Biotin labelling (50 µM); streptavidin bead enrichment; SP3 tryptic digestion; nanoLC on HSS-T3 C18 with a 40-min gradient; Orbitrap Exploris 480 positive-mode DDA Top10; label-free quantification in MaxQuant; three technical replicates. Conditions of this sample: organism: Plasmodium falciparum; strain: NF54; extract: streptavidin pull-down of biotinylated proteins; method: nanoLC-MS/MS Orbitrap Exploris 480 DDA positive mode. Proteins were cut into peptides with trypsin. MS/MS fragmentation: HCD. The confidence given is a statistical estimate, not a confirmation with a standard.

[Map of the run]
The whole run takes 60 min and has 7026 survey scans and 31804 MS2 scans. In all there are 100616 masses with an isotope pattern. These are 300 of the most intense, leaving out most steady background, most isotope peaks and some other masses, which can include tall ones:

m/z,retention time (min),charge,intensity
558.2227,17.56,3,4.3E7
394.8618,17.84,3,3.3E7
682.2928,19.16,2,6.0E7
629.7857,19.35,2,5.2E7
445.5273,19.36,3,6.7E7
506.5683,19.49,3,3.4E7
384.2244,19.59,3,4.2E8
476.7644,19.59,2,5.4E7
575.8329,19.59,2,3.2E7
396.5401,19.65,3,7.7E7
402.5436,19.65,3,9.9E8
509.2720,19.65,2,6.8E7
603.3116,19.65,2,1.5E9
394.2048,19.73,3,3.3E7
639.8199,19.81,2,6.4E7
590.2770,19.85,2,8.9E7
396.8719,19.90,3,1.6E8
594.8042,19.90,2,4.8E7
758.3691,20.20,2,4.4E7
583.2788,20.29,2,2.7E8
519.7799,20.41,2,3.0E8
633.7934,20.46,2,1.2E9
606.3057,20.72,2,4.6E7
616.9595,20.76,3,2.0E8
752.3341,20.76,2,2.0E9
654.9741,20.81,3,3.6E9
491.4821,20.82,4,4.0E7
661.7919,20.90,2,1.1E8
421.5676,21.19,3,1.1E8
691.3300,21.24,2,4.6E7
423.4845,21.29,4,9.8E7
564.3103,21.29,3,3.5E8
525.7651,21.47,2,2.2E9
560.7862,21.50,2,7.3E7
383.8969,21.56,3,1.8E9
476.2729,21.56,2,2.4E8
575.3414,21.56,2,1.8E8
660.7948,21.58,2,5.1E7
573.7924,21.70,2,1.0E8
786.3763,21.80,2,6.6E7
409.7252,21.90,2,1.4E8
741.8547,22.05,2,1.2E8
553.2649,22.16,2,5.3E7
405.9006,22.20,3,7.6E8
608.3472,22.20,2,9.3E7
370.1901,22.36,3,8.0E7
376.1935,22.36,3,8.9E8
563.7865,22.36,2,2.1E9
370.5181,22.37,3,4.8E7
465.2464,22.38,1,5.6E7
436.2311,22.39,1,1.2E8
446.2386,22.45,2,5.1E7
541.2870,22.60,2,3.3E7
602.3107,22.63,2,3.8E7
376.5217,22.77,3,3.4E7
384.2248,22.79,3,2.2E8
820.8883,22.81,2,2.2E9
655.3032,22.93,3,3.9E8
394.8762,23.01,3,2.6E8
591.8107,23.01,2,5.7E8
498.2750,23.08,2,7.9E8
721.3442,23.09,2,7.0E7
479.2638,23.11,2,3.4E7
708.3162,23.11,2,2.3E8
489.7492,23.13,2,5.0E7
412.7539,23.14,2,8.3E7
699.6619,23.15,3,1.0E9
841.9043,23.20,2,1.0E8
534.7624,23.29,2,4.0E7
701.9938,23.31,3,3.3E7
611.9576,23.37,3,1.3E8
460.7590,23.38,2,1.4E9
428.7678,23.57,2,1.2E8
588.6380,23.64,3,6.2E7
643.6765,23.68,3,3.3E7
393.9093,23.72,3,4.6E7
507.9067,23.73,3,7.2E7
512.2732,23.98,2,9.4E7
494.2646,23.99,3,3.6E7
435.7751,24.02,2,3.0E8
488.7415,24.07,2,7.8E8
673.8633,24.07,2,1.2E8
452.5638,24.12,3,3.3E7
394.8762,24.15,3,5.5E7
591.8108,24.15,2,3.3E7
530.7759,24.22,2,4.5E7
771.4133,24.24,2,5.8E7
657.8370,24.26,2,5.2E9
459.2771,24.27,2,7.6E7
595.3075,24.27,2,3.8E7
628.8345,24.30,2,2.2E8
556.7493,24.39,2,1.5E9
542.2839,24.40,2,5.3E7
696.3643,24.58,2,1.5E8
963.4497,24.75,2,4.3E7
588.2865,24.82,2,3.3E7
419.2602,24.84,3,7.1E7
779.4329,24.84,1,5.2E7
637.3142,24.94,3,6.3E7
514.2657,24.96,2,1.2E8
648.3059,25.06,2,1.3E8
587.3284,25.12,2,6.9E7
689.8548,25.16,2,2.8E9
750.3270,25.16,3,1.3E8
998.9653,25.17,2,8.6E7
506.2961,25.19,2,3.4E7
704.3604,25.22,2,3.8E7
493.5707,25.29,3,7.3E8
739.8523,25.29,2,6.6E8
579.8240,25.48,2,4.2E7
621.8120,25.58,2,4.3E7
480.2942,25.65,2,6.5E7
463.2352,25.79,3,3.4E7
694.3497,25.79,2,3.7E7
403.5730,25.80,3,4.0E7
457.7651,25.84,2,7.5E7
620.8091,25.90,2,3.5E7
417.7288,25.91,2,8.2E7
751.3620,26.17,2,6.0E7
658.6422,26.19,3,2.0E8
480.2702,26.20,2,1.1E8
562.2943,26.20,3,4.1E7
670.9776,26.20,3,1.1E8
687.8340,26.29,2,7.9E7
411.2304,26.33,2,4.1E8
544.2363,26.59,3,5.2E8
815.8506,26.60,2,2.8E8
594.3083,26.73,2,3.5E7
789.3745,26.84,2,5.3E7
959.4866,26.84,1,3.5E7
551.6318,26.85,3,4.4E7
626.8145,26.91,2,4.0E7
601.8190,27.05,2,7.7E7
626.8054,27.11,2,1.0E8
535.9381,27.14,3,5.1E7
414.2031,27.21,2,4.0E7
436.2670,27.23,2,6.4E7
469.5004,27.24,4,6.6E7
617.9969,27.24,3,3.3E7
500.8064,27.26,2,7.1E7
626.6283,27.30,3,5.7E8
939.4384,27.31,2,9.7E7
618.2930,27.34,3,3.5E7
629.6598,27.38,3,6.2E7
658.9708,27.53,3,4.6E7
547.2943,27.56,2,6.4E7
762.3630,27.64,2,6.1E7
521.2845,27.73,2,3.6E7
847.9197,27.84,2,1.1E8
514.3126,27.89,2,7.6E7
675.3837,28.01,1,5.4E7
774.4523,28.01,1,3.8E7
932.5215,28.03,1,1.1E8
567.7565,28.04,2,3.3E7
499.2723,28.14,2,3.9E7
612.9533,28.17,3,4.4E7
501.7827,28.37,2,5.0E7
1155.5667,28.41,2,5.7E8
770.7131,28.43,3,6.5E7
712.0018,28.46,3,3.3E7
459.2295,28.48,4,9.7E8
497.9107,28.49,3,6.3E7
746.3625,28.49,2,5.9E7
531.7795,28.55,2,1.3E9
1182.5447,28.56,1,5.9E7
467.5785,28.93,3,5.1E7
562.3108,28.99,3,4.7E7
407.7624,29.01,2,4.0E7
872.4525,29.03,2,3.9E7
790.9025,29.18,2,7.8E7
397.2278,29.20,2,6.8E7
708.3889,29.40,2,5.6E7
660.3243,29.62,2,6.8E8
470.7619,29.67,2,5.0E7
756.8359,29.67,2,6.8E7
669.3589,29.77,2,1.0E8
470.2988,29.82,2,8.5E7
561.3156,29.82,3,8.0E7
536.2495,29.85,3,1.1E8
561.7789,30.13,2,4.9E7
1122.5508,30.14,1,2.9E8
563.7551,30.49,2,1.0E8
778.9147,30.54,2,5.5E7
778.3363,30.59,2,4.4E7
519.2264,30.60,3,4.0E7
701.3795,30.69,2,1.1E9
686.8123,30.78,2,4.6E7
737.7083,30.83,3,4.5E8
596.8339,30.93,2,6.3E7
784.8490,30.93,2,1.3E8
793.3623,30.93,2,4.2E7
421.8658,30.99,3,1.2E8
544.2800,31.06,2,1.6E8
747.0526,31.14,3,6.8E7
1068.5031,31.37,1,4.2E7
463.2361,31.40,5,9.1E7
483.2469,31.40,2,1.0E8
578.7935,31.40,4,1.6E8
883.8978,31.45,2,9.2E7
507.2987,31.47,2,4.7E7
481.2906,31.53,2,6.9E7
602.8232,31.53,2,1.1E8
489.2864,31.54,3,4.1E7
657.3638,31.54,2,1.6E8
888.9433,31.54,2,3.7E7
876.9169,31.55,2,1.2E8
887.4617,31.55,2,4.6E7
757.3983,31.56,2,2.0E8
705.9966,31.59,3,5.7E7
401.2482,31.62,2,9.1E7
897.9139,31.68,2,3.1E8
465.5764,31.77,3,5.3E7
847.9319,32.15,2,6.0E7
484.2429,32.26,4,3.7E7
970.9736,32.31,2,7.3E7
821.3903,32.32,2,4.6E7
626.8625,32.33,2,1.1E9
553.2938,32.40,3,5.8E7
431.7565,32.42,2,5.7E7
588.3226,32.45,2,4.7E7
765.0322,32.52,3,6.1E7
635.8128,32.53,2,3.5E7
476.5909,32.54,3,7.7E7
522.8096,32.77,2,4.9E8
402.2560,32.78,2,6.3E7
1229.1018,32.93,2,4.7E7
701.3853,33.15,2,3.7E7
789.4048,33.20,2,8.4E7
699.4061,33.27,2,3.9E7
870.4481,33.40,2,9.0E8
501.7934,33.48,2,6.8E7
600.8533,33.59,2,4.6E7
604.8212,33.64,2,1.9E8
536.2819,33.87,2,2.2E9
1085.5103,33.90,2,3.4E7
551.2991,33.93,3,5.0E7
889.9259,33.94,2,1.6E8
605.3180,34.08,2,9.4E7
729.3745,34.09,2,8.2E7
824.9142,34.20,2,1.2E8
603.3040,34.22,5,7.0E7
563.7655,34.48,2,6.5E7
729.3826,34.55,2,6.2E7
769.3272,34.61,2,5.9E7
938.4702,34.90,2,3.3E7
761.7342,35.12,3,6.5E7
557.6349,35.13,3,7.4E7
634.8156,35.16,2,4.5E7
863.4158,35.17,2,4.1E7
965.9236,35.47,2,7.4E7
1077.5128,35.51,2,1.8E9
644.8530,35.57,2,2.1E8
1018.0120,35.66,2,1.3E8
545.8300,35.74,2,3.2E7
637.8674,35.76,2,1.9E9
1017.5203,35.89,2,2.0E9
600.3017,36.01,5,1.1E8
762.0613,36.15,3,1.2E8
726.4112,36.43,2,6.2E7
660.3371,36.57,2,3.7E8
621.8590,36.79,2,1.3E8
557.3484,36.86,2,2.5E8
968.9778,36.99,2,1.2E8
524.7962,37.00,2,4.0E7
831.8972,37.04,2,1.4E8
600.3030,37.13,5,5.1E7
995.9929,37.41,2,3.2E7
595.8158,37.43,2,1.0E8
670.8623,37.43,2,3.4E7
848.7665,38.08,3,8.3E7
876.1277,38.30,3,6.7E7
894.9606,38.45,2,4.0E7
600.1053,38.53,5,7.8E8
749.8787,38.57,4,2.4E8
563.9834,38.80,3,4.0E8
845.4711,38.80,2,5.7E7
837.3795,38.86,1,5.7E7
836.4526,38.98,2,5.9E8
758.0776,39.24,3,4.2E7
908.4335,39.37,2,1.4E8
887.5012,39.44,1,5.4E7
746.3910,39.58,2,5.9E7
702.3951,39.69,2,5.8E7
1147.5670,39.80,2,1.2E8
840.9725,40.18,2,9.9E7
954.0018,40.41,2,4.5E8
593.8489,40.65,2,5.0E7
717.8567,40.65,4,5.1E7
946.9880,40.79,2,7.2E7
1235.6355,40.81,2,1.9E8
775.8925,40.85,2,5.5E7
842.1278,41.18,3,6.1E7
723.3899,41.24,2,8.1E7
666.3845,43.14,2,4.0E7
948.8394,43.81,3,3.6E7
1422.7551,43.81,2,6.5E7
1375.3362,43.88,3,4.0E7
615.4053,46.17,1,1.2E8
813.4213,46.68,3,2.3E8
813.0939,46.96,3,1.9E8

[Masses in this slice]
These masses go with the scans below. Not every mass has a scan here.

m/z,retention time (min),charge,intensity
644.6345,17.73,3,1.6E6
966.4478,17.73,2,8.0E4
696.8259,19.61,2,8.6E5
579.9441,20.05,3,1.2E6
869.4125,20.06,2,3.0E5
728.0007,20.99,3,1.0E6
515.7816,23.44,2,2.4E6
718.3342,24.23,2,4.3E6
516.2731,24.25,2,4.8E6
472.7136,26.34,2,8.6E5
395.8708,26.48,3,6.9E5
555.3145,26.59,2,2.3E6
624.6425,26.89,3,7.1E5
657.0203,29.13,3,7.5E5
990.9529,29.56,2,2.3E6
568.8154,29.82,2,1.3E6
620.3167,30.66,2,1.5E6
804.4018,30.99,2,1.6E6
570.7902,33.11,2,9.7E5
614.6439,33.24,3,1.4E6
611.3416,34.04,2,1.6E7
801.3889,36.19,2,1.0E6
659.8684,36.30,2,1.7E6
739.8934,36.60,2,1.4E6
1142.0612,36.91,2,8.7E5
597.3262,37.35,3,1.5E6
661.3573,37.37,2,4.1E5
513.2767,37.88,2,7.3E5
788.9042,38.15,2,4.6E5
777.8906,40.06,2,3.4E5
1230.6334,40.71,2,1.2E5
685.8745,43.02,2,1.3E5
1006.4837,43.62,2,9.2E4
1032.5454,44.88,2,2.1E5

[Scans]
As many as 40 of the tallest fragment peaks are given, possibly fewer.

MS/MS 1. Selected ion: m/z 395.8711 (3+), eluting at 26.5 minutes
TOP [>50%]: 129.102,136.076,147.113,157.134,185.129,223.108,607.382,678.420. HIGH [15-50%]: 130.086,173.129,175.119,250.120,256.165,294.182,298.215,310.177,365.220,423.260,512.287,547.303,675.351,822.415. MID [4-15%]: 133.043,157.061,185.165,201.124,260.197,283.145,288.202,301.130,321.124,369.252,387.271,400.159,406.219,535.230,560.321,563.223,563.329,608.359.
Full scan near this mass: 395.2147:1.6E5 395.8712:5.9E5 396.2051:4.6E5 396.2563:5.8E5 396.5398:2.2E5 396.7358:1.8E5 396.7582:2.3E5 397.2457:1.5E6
Peak labels:
147.113 → y1 +K
260.197 → y2 +I
423.260 → y3 +Y
560.321 → y4 +H
675.351 → y5 +D
822.415 → y6 +F
201.124 → b2 +IS
129.102 → y1-H2O
130.086 → y1-NH3
173.129 → a2
563.223 → int YFDH
136.076 → Imm-Y
Assignment: ISYFDHYIK - 99%
Another precursor seems to contribute: IAALLYK (2+), giving b2 185.129, b3 256.165, y2 310.177, b4 369.252, y5 607.382, y6 678.420

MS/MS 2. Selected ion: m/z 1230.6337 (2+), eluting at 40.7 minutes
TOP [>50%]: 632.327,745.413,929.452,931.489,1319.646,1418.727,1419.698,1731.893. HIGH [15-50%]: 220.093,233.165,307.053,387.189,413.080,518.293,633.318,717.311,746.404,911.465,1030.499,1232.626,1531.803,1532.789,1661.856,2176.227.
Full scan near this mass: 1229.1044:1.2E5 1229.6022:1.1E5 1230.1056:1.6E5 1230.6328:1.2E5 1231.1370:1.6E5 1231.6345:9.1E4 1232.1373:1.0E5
Peak labels:
632.327 → y5
745.413 → y6 +L
931.489 → y7 +W
1232.626 → y10 +DSV
1319.646 → y11 +S
1418.727 → y12 +V
1531.803 → y13 +L
1731.893 → y15 +AE
929.452 → b9
387.189 → y3-H2O
911.465 → b9-H2O
Assignment: IVTGEQTAELVSDSVWLNIEEK - 90%

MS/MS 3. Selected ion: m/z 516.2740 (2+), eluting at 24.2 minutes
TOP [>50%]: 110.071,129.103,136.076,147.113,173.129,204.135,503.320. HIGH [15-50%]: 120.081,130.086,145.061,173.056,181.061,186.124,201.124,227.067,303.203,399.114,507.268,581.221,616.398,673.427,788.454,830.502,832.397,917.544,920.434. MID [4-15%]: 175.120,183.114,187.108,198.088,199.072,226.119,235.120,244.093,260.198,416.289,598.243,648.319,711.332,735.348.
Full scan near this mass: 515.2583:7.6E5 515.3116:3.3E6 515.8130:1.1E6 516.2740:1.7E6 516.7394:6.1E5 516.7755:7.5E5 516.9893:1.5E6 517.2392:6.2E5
Peak labels:
147.113 → y1 +K
204.135 → y2 +G
303.203 → y3 +V
416.289 → y4 +L
503.320 → y5 +S
616.398 → y6 +L
673.427 → y7 +G
788.454 → y8 +N[+0.9840]
244.093 → b2 +QD
129.103 → y1-H2O
130.086 → y1-NH3
186.124 → y2-H2O
187.108 → y2-NH3
227.067 → b2-NH3
399.114 → b4-NH3
598.243 → b6-H2O
711.332 → b7-H2O
507.268 → prec-H2O 2+
145.061 → int N[+0.9840]G-CO
173.056 → int N[+0.9840]G
173.129 → int LS-CO
183.114 → int LS-H2O
201.124 → int LS
Assignment: QDN[+0.9840]GLSLVGK - 99%

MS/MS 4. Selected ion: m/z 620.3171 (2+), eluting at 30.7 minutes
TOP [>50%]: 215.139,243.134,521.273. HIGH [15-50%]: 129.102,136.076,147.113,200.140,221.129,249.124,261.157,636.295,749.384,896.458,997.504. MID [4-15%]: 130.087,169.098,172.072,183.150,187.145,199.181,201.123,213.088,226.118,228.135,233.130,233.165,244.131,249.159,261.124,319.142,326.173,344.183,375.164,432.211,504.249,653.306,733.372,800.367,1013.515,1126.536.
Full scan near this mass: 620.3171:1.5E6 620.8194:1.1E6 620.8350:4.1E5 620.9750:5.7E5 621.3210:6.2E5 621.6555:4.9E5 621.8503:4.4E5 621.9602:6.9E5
Peak labels:
147.113 → y1 +K
261.157 → y2 +N
521.273 → y4 +PY
636.295 → y5 +D
749.384 → y6 +L
896.458 → y7 +F
997.504 → y8 +T
1126.536 → y9 +E
243.134 → b2 +LE
344.183 → b3 +T
129.102 → y1-H2O
130.087 → y1-NH3
244.131 → y2-NH3
504.249 → y4-NH3
326.173 → b3-H2O
215.139 → a2
213.088 → int DP
221.129 → int TF-CO
233.130 → int PY-CO
249.124 → int TF
261.124 → int PY
136.076 → Imm-Y
Assignment: LETFLDPYNK - 99%

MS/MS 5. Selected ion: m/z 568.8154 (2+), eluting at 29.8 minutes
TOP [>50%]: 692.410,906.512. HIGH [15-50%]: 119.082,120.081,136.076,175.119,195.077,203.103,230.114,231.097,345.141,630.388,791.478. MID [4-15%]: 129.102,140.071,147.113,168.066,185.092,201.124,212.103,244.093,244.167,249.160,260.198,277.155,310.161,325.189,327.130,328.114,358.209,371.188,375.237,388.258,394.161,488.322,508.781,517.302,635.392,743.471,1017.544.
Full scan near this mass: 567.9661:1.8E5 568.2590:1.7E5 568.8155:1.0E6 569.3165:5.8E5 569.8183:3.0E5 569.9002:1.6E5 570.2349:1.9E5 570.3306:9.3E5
Peak labels:
147.113 → y1 +K
260.198 → y2 +I
388.258 → y3 +Q
517.302 → y4 +E
630.388 → y5 +L
743.471 → y6 +L
231.097 → b2 +TE
394.161 → b3 +Y
129.102 → y1-H2O
203.103 → a2
249.160 → int YL-CO
277.155 → int YL
136.076 → Imm-Y
Assignment: TEYLLEQIK - 99%

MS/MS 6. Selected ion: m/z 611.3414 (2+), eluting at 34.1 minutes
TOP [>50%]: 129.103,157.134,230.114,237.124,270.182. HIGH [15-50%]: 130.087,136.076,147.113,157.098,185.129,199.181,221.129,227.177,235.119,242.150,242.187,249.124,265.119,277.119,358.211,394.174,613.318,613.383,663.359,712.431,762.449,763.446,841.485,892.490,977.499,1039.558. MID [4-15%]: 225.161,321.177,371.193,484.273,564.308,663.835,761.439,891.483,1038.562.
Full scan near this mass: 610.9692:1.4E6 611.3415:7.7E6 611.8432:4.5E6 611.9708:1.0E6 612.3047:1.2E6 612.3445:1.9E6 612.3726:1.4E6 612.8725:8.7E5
Peak labels:
147.113 → y1 +K
321.177 → y3 +SS
761.439 → y7
185.129 → b2 +AI
129.103 → y1-H2O
130.087 → y1-NH3
157.134 → a2
Assignment: AIFEVVELSSK - 90%

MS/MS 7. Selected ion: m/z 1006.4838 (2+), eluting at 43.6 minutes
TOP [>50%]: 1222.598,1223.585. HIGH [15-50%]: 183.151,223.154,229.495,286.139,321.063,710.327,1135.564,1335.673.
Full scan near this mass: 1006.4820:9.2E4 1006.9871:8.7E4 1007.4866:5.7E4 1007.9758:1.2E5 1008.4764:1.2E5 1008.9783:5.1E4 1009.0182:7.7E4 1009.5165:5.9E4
Peak labels:
1135.564 → y10
1222.598 → y11 +S
1335.673 → y12 +L
286.139 → b3 +IGD
Assignment: IGDFDELSSMDVLQMVGR - 60%

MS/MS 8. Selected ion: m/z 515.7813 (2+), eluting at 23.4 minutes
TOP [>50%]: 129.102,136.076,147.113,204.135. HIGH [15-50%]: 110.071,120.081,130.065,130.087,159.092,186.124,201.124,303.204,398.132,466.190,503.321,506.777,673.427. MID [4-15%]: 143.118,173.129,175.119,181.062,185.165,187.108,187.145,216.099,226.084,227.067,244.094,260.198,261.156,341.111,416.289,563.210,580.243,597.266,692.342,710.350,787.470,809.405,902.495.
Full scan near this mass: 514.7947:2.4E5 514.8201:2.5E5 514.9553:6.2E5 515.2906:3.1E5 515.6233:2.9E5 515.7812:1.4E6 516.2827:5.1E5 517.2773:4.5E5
Compared with scan 3, the neutral mass is about 0.99 Da lighter. The peaks in common include that scan's b2, y1, y2, y3, y4, y5 and y7. Shifted by that mass: scan 3's y8 to 787.470.
Peak labels:
147.113 → y1 +K
204.135 → y2 +G
303.204 → y3 +V
416.289 → y4 +L
503.321 → y5 +S
673.427 → y7 +GL
787.470 → y8 +N
902.495 → y9 +D
244.094 → b2 +QD
129.102 → y1-H2O
130.087 → y1-NH3
186.124 → y2-H2O
187.108 → y2-NH3
226.084 → b2-H2O
227.067 → b2-NH3
341.111 → b3-NH3
398.132 → b4-NH3
597.266 → b6-H2O
710.350 → b7-H2O
216.099 → a2
506.777 → prec-H2O 2+
173.129 → int LS-CO
201.124 → int LS
Assignment: QDNGLSLVGK - 99%

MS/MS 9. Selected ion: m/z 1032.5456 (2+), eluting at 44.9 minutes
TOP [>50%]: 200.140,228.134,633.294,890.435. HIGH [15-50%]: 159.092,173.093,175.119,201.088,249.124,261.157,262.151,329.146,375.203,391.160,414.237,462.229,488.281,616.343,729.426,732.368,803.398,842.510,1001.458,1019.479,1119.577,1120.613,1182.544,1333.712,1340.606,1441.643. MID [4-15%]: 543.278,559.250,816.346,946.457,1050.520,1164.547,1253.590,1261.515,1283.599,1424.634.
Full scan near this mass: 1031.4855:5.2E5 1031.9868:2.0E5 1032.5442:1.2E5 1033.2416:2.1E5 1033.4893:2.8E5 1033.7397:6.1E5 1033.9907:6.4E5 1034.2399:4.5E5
Peak labels:
261.157 → y2 +NK
488.281 → y4 +NI
616.343 → y5 +Q
729.426 → y6 +L
842.510 → y7 +I
1333.712 → y11
228.134 → b2 +NI
375.203 → b3 +F
200.140 → a2
329.146 → int DVN
391.160 → int FEN
Assignment: NIFENIDVNYILQNINK - 99%

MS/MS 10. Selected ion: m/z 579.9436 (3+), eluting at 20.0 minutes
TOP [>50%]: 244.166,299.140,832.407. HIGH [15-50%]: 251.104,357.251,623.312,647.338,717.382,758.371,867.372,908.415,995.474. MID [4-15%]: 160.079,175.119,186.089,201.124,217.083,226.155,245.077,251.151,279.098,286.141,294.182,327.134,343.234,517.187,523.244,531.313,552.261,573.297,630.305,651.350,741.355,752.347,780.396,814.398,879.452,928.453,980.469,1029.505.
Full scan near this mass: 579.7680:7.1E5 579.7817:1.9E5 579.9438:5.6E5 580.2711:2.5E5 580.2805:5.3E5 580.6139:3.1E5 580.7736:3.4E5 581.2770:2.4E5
Peak labels:
244.166 → y2 +PK
623.312 → y5 +TYD
752.347 → y6 +E
867.372 → y7 +D
980.469 → y8 +I
343.234 → b3 +KIT
573.297 → b5 +DD
630.305 → b6 +G
758.371 → b7 +Q
226.155 → y2-H2O
Assignment: KITDDGQIDETYDPK - 99%

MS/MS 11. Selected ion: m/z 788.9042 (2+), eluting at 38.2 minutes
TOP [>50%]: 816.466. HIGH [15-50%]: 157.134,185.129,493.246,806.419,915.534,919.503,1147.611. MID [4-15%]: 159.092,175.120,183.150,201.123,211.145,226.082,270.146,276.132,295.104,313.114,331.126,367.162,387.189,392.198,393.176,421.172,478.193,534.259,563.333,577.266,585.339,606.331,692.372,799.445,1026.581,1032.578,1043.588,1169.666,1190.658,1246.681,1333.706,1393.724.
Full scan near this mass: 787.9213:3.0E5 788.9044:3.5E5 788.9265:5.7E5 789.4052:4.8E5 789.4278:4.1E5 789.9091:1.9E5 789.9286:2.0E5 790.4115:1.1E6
Peak labels:
175.120 → y1 +R
563.333 → y4 +FIQ
692.372 → y5 +E
806.419 → y6 +N
919.503 → y7 +I
1032.578 → y8 +L
1147.611 → y9 +D
1246.681 → y10 +V
1333.706 → y11 +S
331.126 → b3 +ENS
226.082 → b2-H2O
313.114 → b3-H2O
Assignment: ENSVDLINEFIQR - 99%

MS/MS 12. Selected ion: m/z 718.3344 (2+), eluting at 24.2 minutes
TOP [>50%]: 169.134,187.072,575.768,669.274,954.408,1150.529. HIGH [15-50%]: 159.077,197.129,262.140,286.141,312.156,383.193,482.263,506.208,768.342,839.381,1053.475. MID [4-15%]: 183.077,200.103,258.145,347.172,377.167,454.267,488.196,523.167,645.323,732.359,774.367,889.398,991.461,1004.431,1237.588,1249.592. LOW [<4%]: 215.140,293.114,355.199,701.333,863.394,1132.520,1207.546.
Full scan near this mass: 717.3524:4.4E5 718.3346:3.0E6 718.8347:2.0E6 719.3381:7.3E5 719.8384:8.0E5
Peak labels:
262.140 → y2 +DK
377.167 → y3 +D
506.208 → y4 +E
669.274 → y5 +Y
768.342 → y6 +V
839.381 → y7 +A
954.408 → y8 +D
1053.475 → y9 +V
1150.529 → y10 +P
575.768 → y10 2+
1249.592 → y11 +V
187.072 → b2 +GE
286.141 → b3 +V
383.193 → b4 +P
482.263 → b5 +V
488.196 → y4-H2O
1132.520 → y10-H2O
159.077 → a2
258.145 → a3
355.199 → a4
454.267 → a5
169.134 → int VP-CO
197.129 → int VP
293.114 → int YE
312.156 → int PVD
523.167 → int YEDD
645.323 → int PVDAVY
Assignment: GEVPVDAVYEDDK - 99%

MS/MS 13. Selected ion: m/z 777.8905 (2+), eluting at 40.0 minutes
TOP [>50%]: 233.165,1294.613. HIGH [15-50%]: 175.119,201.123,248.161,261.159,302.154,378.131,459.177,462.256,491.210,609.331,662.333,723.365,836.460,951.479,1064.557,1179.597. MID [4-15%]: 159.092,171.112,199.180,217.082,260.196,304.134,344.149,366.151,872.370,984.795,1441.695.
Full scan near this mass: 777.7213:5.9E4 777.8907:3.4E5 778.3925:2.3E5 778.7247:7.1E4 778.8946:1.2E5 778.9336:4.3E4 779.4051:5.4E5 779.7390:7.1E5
Peak labels:
260.196 → y2 +IK
462.256 → y4 +SD
609.331 → y5 +F
723.365 → y6 +N
836.460 → y7 +I
951.479 → y8 +D
1064.557 → y9 +L
1179.597 → y10 +D
1294.613 → y11 +D
1441.695 → y12 +F
261.159 → b2 +LF
491.210 → b4 +DD
233.165 → a2
378.131 → int FDD
Assignment: LFDDLDINFSDIK - 99%

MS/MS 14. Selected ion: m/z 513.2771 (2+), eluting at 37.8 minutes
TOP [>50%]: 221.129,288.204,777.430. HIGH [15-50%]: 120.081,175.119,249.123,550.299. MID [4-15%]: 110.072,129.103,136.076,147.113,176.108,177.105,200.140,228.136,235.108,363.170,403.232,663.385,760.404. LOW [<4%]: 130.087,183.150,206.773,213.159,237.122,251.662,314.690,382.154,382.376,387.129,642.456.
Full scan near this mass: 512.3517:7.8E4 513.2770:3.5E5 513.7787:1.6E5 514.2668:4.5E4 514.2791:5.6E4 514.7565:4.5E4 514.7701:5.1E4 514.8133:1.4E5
Peak labels:
175.119 → y1 +R
288.204 → y2 +I
403.232 → y3 +D
550.299 → y4 +F
663.385 → y5 +I
777.430 → y6 +N
249.123 → b2 +TF
363.170 → b3 +N
760.404 → y6-NH3
221.129 → a2
200.140 → int NI-CO
228.136 → int NI
120.081 → Imm-F
Assignment: TFNIFDIR - 99%

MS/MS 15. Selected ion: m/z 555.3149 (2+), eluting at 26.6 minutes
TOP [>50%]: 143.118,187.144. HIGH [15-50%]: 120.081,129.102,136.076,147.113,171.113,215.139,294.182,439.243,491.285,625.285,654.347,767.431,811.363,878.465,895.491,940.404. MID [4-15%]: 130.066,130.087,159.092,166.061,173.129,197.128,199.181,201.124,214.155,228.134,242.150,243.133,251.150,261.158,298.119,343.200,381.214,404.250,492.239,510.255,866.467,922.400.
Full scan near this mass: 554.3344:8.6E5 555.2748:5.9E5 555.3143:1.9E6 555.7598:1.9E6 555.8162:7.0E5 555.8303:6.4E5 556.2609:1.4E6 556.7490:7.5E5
Peak labels:
147.113 → y1 +K
404.250 → y4 +GSL
491.285 → y5 +S
654.347 → y6 +Y
767.431 → y7 +I
895.491 → y8 +Q
215.139 → b2 +TL
343.200 → b3 +Q
129.102 → y1-H2O
130.087 → y1-NH3
878.465 → y8-NH3
439.243 → y8-H2O 2+
197.128 → b2-H2O
187.144 → a2
173.129 → int SL-CO
201.124 → int SL
214.155 → int LQ-CO
242.150 → int LQ
136.076 → Imm-Y
Assignment: TLQIYSGSLK - 99%
Another precursor seems to contribute: AVEWDESFK (2+), giving b2 171.113, y2 294.182, y3 381.214, y4 510.255, y5 625.285, y6 811.363, y7 940.404

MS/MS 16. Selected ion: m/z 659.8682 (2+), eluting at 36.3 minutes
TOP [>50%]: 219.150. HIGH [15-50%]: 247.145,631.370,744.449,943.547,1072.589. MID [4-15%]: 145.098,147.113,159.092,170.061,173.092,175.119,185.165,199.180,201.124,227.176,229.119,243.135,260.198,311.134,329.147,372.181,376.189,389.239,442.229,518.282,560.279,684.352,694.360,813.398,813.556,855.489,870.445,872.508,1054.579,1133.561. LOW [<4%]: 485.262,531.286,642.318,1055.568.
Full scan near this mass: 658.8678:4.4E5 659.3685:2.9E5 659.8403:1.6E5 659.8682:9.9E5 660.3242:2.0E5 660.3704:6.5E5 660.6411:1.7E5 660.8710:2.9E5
Peak labels:
147.113 → y1 +K
260.198 → y2 +L
389.239 → y3 +E
518.282 → y4 +E
631.370 → y5 +L
744.449 → y6 +I
872.508 → y7 +Q
943.547 → y8 +A
1072.589 → y9 +E
247.145 → b2 +FV
376.189 → b3 +E
855.489 → y7-NH3
1054.579 → y9-H2O
1055.568 → y9-NH3
219.150 → a2
199.180 → int IL-CO
201.124 → int VE-CO
227.176 → int IL
229.119 → int VE
243.135 → int LE
311.134 → int EAQ-H2O
329.147 → int EAQ
442.229 → int EAQI
485.262 → int ILEE
Assignment: FVEAQILEELK - 99%

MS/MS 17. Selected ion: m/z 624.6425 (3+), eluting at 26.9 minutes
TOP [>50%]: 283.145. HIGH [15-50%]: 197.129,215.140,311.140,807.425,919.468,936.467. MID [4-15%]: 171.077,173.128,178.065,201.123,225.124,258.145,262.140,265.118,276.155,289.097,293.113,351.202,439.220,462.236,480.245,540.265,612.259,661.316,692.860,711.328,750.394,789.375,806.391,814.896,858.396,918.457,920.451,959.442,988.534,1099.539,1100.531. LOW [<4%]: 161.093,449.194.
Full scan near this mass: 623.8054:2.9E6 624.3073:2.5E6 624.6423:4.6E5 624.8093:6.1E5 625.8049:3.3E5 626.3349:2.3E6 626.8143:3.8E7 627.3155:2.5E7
Peak labels:
262.140 → y2 +DK
806.391 → y7
919.468 → y8 +I
692.860 → y12 2+
814.896 → y14 2+ +ED
225.124 → b2-H2O
215.140 → a2
Assignment: ELEDTINHITTNDIDK selected as M+1 - 90%

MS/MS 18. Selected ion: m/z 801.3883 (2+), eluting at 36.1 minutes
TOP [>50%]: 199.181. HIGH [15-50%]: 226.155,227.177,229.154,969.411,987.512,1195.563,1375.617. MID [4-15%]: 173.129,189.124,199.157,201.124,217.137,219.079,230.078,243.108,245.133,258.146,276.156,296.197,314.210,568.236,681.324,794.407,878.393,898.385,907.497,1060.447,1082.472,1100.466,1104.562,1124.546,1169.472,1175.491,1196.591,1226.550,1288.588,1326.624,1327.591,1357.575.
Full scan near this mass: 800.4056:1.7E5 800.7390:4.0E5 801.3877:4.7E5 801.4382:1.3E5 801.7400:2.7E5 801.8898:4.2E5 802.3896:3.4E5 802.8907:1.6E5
Peak labels:
189.124 → y2 +GL
276.156 → y3 +S
1060.447 → y10
1175.491 → y11 +D
1288.588 → y12 +I
1375.617 → y13 +S
227.177 → b2 +LL
314.210 → b3 +S
794.407 → b7
907.497 → b8 +I
1124.546 → b10 +GC[+57.0215]
1195.563 → b11 +A
1326.624 → b12 +M
258.146 → y3-H2O
1357.575 → y13-H2O
296.197 → b3-H2O
199.181 → a2
173.129 → int LS-CO
201.124 → int LS
219.079 → int MS
Assignment: LLSIDDHIGC[+57.0215]AMSGL - 99%

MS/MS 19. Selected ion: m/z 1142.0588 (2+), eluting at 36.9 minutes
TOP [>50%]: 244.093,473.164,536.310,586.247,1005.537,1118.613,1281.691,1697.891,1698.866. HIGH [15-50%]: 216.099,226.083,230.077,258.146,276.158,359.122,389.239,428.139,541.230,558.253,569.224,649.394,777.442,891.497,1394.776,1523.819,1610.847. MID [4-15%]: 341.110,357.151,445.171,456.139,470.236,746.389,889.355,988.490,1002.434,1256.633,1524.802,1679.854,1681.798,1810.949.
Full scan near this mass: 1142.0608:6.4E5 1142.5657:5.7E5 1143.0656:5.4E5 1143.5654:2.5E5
Peak labels:
276.158 → y2 +EK
389.239 → y3 +L
536.310 → y4 +F
649.394 → y5 +I
777.442 → y6 +Q
891.497 → y7 +N
1005.537 → y8 +N
1118.613 → y9 +L
1281.691 → y10 +Y
1394.776 → y11 +L
1523.819 → y12 +E
1610.847 → y13 +S
1697.891 → y14 +S
1810.949 → y15 +I
244.093 → b2 +NE
359.122 → b3 +D
473.164 → b4 +N
586.247 → b5 +I
889.355 → b8 +SSE
1002.434 → b9 +L
258.146 → y2-H2O
1679.854 → y14-H2O
226.083 → b2-H2O
341.110 → b3-H2O
456.139 → b4-NH3
569.224 → b5-NH3
216.099 → a2
445.171 → a4
558.253 → a5
230.077 → int DN
357.151 → int NNQ
470.236 → int LNNQ
Assignment: NEDNISSELYLNNQIFLEK - 99%

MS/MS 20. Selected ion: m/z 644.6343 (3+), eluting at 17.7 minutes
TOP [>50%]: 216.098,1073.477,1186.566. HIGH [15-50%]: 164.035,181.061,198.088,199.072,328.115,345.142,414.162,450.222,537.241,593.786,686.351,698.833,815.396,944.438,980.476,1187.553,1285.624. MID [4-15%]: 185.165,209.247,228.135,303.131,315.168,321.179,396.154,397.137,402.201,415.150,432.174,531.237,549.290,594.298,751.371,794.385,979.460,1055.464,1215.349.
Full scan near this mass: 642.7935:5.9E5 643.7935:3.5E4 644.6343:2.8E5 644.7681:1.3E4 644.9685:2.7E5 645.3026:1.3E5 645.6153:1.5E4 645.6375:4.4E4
Peak labels:
321.179 → y3 +SSK
450.222 → y4 +E
549.290 → y5 +V
686.351 → y6 +H
815.396 → y7 +E
944.438 → y8 +E
1073.477 → y9 +E
537.241 → y9 2+
1186.566 → y10 +I
593.786 → y10 2+
1285.624 → y11 +V
794.385 → y14 2+ +SSQ
216.098 → b2 +SQ
345.142 → b3 +E
432.174 → b4 +S
1055.464 → y9-H2O
698.833 → y12-NH3 2+
198.088 → b2-H2O
199.072 → b2-NH3
328.115 → b3-NH3
414.162 → b4-H2O
415.150 → b4-NH3
228.135 → int QV
303.131 → int SSQ
315.168 → int SQV
396.154 → int EEH
402.201 → int SSQV
Assignment: SQESSQVIEEEHVESSK - 99%

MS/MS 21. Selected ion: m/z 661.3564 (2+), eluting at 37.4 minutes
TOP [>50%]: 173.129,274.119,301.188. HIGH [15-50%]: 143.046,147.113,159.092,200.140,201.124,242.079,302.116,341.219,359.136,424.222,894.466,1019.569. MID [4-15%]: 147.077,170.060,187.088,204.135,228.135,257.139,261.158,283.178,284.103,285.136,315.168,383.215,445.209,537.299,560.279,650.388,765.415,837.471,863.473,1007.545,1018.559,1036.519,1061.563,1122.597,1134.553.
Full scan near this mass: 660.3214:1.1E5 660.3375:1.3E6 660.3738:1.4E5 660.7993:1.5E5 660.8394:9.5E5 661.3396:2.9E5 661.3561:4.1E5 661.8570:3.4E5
Peak labels:
147.113 → y1 +K
424.222 → y3 +NY
537.299 → y4 +I
650.388 → y5 +L
765.415 → y6 +D
383.215 → y6 2+
894.466 → y7 +E
1007.545 → y8 +I
201.124 → b2 +SL
315.168 → b3 +N
173.129 → a2
341.219 → int LNI
Assignment: SLNIEDLINYK - 99%

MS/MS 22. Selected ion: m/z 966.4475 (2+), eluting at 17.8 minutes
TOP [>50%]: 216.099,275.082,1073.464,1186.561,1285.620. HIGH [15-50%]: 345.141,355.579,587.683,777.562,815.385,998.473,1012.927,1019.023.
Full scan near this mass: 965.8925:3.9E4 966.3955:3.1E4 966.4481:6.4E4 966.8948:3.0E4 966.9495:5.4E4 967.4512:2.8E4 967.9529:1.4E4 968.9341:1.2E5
The same neutral mass as scan 20, in a different charge state and at about the same time. The peaks in common include scan 20's b2, b3, y7, y9, y10 and y11.
Peak labels:
815.385 → y7
1073.464 → y9 +EE
1186.561 → y10 +I
1285.620 → y11 +V
216.099 → b2 +SQ
345.141 → b3 +E
Assignment: SQESSQVIEEEHVESSK - 90%

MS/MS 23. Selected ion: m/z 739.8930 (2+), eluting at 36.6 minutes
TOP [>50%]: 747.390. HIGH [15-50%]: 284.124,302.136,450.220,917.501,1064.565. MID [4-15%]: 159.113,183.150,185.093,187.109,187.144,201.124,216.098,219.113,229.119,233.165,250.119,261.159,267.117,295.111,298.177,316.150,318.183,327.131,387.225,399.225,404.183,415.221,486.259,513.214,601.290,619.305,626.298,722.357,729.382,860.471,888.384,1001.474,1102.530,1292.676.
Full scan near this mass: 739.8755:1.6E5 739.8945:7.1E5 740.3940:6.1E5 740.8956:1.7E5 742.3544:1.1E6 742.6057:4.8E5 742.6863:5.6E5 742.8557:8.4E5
Peak labels:
450.220 → y4
747.390 → y7 +PSI
860.471 → y8 +I
917.501 → y9 +G
1064.565 → y10 +F
1292.676 → y12 +DL
187.109 → b2 +VS
302.136 → b3 +D
415.221 → b4 +L
619.305 → b6 +FG
729.382 → y7-H2O
284.124 → b3-H2O
159.113 → a2
387.225 → a4
185.093 → int PS
201.124 → int SI
229.119 → int DL
233.165 → int LF-CO
261.159 → int LF
298.177 → int IPS
316.150 → int SDL
318.183 → int LFG
399.225 → int PSIT
486.259 → int PSITS
Assignment: VSDLFGIPSITSDK - 99%

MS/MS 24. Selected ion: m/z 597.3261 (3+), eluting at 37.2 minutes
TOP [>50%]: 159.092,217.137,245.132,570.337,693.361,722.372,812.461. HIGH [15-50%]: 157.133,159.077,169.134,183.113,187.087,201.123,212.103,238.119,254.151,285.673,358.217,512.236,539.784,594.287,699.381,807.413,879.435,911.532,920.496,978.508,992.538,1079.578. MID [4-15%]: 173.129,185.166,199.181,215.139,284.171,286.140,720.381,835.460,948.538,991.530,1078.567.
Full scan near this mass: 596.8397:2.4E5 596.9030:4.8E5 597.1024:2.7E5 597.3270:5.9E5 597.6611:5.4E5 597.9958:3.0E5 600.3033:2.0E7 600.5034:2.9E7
Peak labels:
570.337 → y5
285.673 → y5 2+
699.381 → y6 +E
812.461 → y7 +I
911.532 → y8 +V
594.287 → b5
693.361 → b6 +V
879.435 → b7 +W
978.508 → b8 +V
159.092 → Imm-W
Assignment: HLEVDVWVIEPQGLR - 90%

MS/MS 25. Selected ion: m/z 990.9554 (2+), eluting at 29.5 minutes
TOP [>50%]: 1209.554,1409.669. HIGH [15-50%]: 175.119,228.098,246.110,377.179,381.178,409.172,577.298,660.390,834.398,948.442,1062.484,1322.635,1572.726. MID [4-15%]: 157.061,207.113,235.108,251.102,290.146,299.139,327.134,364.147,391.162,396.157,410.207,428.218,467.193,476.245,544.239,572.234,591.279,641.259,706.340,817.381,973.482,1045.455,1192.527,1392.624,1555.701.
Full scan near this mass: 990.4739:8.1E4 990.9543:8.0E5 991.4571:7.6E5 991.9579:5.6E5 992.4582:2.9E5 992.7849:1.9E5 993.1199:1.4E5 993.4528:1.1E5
Peak labels:
175.119 → y1 +R
290.146 → y2 +D
377.179 → y3 +S
476.245 → y4 +V
577.298 → y5 +T
706.340 → y6 +E
834.398 → y7 +Q
948.442 → y8 +N
1062.484 → y9 +N
1209.554 → y10 +F
1322.635 → y11 +I
1409.669 → y12 +S
1572.726 → y13 +Y
246.110 → b3 +SSA
409.172 → b4 +Y
572.234 → b5 +Y
1045.455 → y9-NH3
1192.527 → y10-NH3
1555.701 → y13-NH3
157.061 → b2-H2O
228.098 → b3-H2O
391.162 → b4-H2O
641.259 → b6-H2O
381.178 → a4
544.239 → a5
207.113 → int AY-CO
235.108 → int AY
251.102 → int YS
299.139 → int YY-CO
327.134 → int YY
Assignment: SSAYYSIFNNQETVSDR - 99%

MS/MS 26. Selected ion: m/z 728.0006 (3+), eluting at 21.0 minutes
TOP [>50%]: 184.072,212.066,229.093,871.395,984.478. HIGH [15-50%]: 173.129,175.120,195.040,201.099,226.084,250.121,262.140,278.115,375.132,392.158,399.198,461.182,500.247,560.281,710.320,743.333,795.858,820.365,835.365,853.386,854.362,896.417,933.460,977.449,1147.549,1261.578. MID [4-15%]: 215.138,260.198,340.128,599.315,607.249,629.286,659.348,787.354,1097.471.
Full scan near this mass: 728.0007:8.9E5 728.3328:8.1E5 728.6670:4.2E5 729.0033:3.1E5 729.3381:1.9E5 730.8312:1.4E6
Peak labels:
262.140 → y2 +DK
399.198 → y3 +H
500.247 → y4 +T
629.286 → y5 +E
743.333 → y6 +N
871.395 → y7 +Q
984.478 → y8 +I
1147.549 → y9 +Y
1261.578 → y10 +N
795.858 → y13 2+ +SNQ
977.449 → y16 2+ +YSI
229.093 → b2 +NN
392.158 → b3 +Y
853.386 → y7-H2O
854.362 → y7-NH3
787.354 → y13-NH3 2+
212.066 → b2-NH3
375.132 → b3-NH3
461.182 → b4-H2O
201.099 → a2
250.121 → int NY-CO
278.115 → int NY
Assignment: NNYSISNQNYIQNETHDK - 99%

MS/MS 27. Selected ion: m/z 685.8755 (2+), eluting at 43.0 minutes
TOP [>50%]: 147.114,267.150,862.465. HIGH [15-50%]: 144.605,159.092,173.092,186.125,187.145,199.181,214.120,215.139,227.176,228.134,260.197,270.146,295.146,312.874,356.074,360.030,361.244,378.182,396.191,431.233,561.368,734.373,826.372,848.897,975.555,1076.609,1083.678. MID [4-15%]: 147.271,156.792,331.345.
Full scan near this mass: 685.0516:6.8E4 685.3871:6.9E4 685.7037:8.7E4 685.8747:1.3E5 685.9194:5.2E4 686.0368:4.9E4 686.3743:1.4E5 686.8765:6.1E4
Peak labels:
147.114 → y1 +K
260.197 → y2 +L
361.244 → y3 +T
561.368 → y5 +TV
862.465 → y7 +WD
975.555 → y8 +I
1076.609 → y9 +T
295.146 → b2 +FF
396.191 → b3 +T
378.182 → b3-H2O
267.150 → a2
187.145 → int TI-CO
215.139 → int TI
159.092 → Imm-W
Assignment: FFTIWDTVTLK - 99%

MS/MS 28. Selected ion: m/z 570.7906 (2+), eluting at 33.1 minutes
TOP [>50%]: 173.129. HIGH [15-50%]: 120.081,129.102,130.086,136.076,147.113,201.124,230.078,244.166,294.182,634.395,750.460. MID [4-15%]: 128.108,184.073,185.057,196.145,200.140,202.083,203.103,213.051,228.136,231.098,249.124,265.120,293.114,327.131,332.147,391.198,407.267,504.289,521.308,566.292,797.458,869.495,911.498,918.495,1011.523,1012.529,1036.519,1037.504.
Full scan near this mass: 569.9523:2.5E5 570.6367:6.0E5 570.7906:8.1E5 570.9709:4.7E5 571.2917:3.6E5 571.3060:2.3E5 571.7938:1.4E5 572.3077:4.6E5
Peak labels:
147.113 → y1 +K
294.182 → y2 +F
407.267 → y3 +L
521.308 → y4 +N
634.395 → y5 +L
797.458 → y6 +Y
911.498 → y7 +N
230.078 → b2 +ND
129.102 → y1-H2O
130.086 → y1-NH3
213.051 → b2-NH3
202.083 → a2
200.140 → int LN-CO
228.136 → int LN
391.198 → int NYL
120.081 → Imm-F
136.076 → Imm-Y
Assignment: NDNYLNLFK - 99%

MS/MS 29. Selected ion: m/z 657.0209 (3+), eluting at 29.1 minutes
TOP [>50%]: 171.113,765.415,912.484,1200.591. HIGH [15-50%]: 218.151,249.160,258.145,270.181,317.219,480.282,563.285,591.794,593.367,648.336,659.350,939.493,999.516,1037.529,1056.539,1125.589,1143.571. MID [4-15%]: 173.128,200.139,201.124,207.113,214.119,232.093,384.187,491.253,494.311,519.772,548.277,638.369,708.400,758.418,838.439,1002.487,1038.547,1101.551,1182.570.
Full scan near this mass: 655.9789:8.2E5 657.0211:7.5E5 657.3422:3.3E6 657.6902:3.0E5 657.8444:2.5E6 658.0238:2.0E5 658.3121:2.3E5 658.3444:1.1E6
Peak labels:
494.311 → y4
638.369 → y6 +GS
838.439 → y8 +EA
939.493 → y9 +T
1038.547 → y10 +V
519.772 → y10 2+
1125.589 → y11 +S
270.181 → b3 +GVI
Assignment: GVILSGGPYSVTEAGSPHLK - 90%
Another precursor seems to contribute: LGSGSFGDIYVAK (2+), giving b2 171.113, y2 218.151, b3 258.145, y3 317.219, y4 480.282, y5 593.367, y7 765.415, y8 912.484, y9 999.516, y10 1056.539, y11 1143.571, y12 1200.591

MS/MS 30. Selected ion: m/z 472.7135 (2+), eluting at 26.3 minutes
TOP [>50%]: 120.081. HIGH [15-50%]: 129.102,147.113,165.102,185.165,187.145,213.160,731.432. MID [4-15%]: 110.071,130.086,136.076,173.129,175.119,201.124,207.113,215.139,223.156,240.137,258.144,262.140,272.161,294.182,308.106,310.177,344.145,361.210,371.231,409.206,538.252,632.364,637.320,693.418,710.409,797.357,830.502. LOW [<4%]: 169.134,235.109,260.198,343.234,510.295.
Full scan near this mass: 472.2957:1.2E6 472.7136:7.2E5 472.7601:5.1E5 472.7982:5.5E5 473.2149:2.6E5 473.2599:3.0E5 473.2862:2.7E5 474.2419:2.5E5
Peak labels:
147.113 → y1 +K
294.182 → y2 +F
409.206 → y3 +D
538.252 → y4 +E
637.320 → y5 +V
797.357 → y6 +C[+57.0215]
308.106 → b2 +FC[+57.0215]
129.102 → y1-H2O
130.086 → y1-NH3
344.145 → int VED
120.081 → Imm-F
Assignment: FC[+57.0215]VEDFK - 99%

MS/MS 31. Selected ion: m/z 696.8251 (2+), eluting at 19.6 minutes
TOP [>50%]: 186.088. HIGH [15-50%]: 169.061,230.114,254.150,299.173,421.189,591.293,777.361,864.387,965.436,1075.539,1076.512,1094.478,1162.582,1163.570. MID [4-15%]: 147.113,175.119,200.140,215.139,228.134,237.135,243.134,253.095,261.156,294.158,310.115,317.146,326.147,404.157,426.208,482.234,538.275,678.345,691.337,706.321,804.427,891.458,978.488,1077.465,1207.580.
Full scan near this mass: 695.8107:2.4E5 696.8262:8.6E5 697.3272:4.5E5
Peak labels:
147.113 → y1 +K
261.156 → y2 +N
421.189 → y3 +C[+57.0215]
591.293 → y5 +GL
706.321 → y6 +D
777.361 → y7 +A
864.387 → y8 +S
965.436 → y9 +T
1094.478 → y10 +E
1207.580 → y11 +I
186.088 → b2 +AN
299.173 → b3 +I
404.157 → y3-NH3
1077.465 → y10-NH3
169.061 → b2-NH3
200.140 → int NI-CO
215.139 → int IE-CO
228.134 → int NI
243.134 → int IE
Assignment: ANIETSADGLC[+57.0215]NK - 99%

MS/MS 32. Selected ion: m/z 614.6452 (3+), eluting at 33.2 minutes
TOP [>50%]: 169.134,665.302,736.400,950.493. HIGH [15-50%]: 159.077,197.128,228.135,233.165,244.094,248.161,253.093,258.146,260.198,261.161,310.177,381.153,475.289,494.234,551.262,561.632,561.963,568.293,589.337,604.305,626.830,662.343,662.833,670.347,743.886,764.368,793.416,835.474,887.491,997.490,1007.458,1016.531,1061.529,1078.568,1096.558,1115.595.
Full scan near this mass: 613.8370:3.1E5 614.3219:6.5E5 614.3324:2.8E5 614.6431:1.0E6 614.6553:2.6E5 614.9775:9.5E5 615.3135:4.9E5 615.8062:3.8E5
Peak labels:
248.161 → y2 +TK
475.289 → y4 +NL
589.337 → y5 +N
736.400 → y6 +F
835.474 → y7 +V
950.493 → y8 +D
1078.568 → y9 +Q
253.093 → b2 +DH
381.153 → b3 +Q
494.234 → b4 +L
551.262 → b5 +G
665.302 → b6 +N
764.368 → b7 +V
1007.458 → b9 +QD
1061.529 → y9-NH3
228.135 → int VQ
244.094 → int QD
Assignment: DHQLGNVQDVFNNLTK - 99%

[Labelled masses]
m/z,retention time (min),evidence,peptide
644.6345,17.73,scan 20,SQESSQVIEEEHVESSK
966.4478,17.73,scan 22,SQESSQVIEEEHVESSK
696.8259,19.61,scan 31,ANIETSADGLC[+57.0215]NK
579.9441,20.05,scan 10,KITDDGQIDETYDPK
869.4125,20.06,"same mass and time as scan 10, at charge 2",KITDDGQIDETYDPK
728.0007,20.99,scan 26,NNYSISNQNYIQNETHDK
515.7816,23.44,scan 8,QDNGLSLVGK
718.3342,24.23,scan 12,GEVPVDAVYEDDK
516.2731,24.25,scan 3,QDN[+0.9840]GLSLVGK
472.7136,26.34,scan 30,FC[+57.0215]VEDFK
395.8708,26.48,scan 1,ISYFDHYIK
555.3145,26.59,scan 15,TLQIYSGSLK
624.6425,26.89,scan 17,ELEDTINHITTNDIDK selected as M+1
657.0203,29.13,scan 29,GVILSGGPYSVTEAGSPHLK
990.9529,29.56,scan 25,SSAYYSIFNNQETVSDR
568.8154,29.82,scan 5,TEYLLEQIK
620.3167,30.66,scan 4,LETFLDPYNK
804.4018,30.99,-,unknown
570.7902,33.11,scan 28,NDNYLNLFK
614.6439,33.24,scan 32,DHQLGNVQDVFNNLTK
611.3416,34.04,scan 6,AIFEVVELSSK
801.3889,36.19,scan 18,LLSIDDHIGC[+57.0215]AMSGL
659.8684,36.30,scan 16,FVEAQILEELK
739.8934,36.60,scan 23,VSDLFGIPSITSDK
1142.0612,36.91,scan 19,NEDNISSELYLNNQIFLEK
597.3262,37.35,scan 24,HLEVDVWVIEPQGLR
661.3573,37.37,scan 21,SLNIEDLINYK
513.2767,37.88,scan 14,TFNIFDIR
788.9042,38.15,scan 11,ENSVDLINEFIQR
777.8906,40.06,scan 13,LFDDLDINFSDIK
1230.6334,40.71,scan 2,IVTGEQTAELVSDSVWLNIEEK
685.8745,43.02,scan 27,FFTIWDTVTLK
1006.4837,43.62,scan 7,IGDFDELSSMDVLQMVGR (uncertain)
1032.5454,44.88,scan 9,NIFENIDVNYILQNINK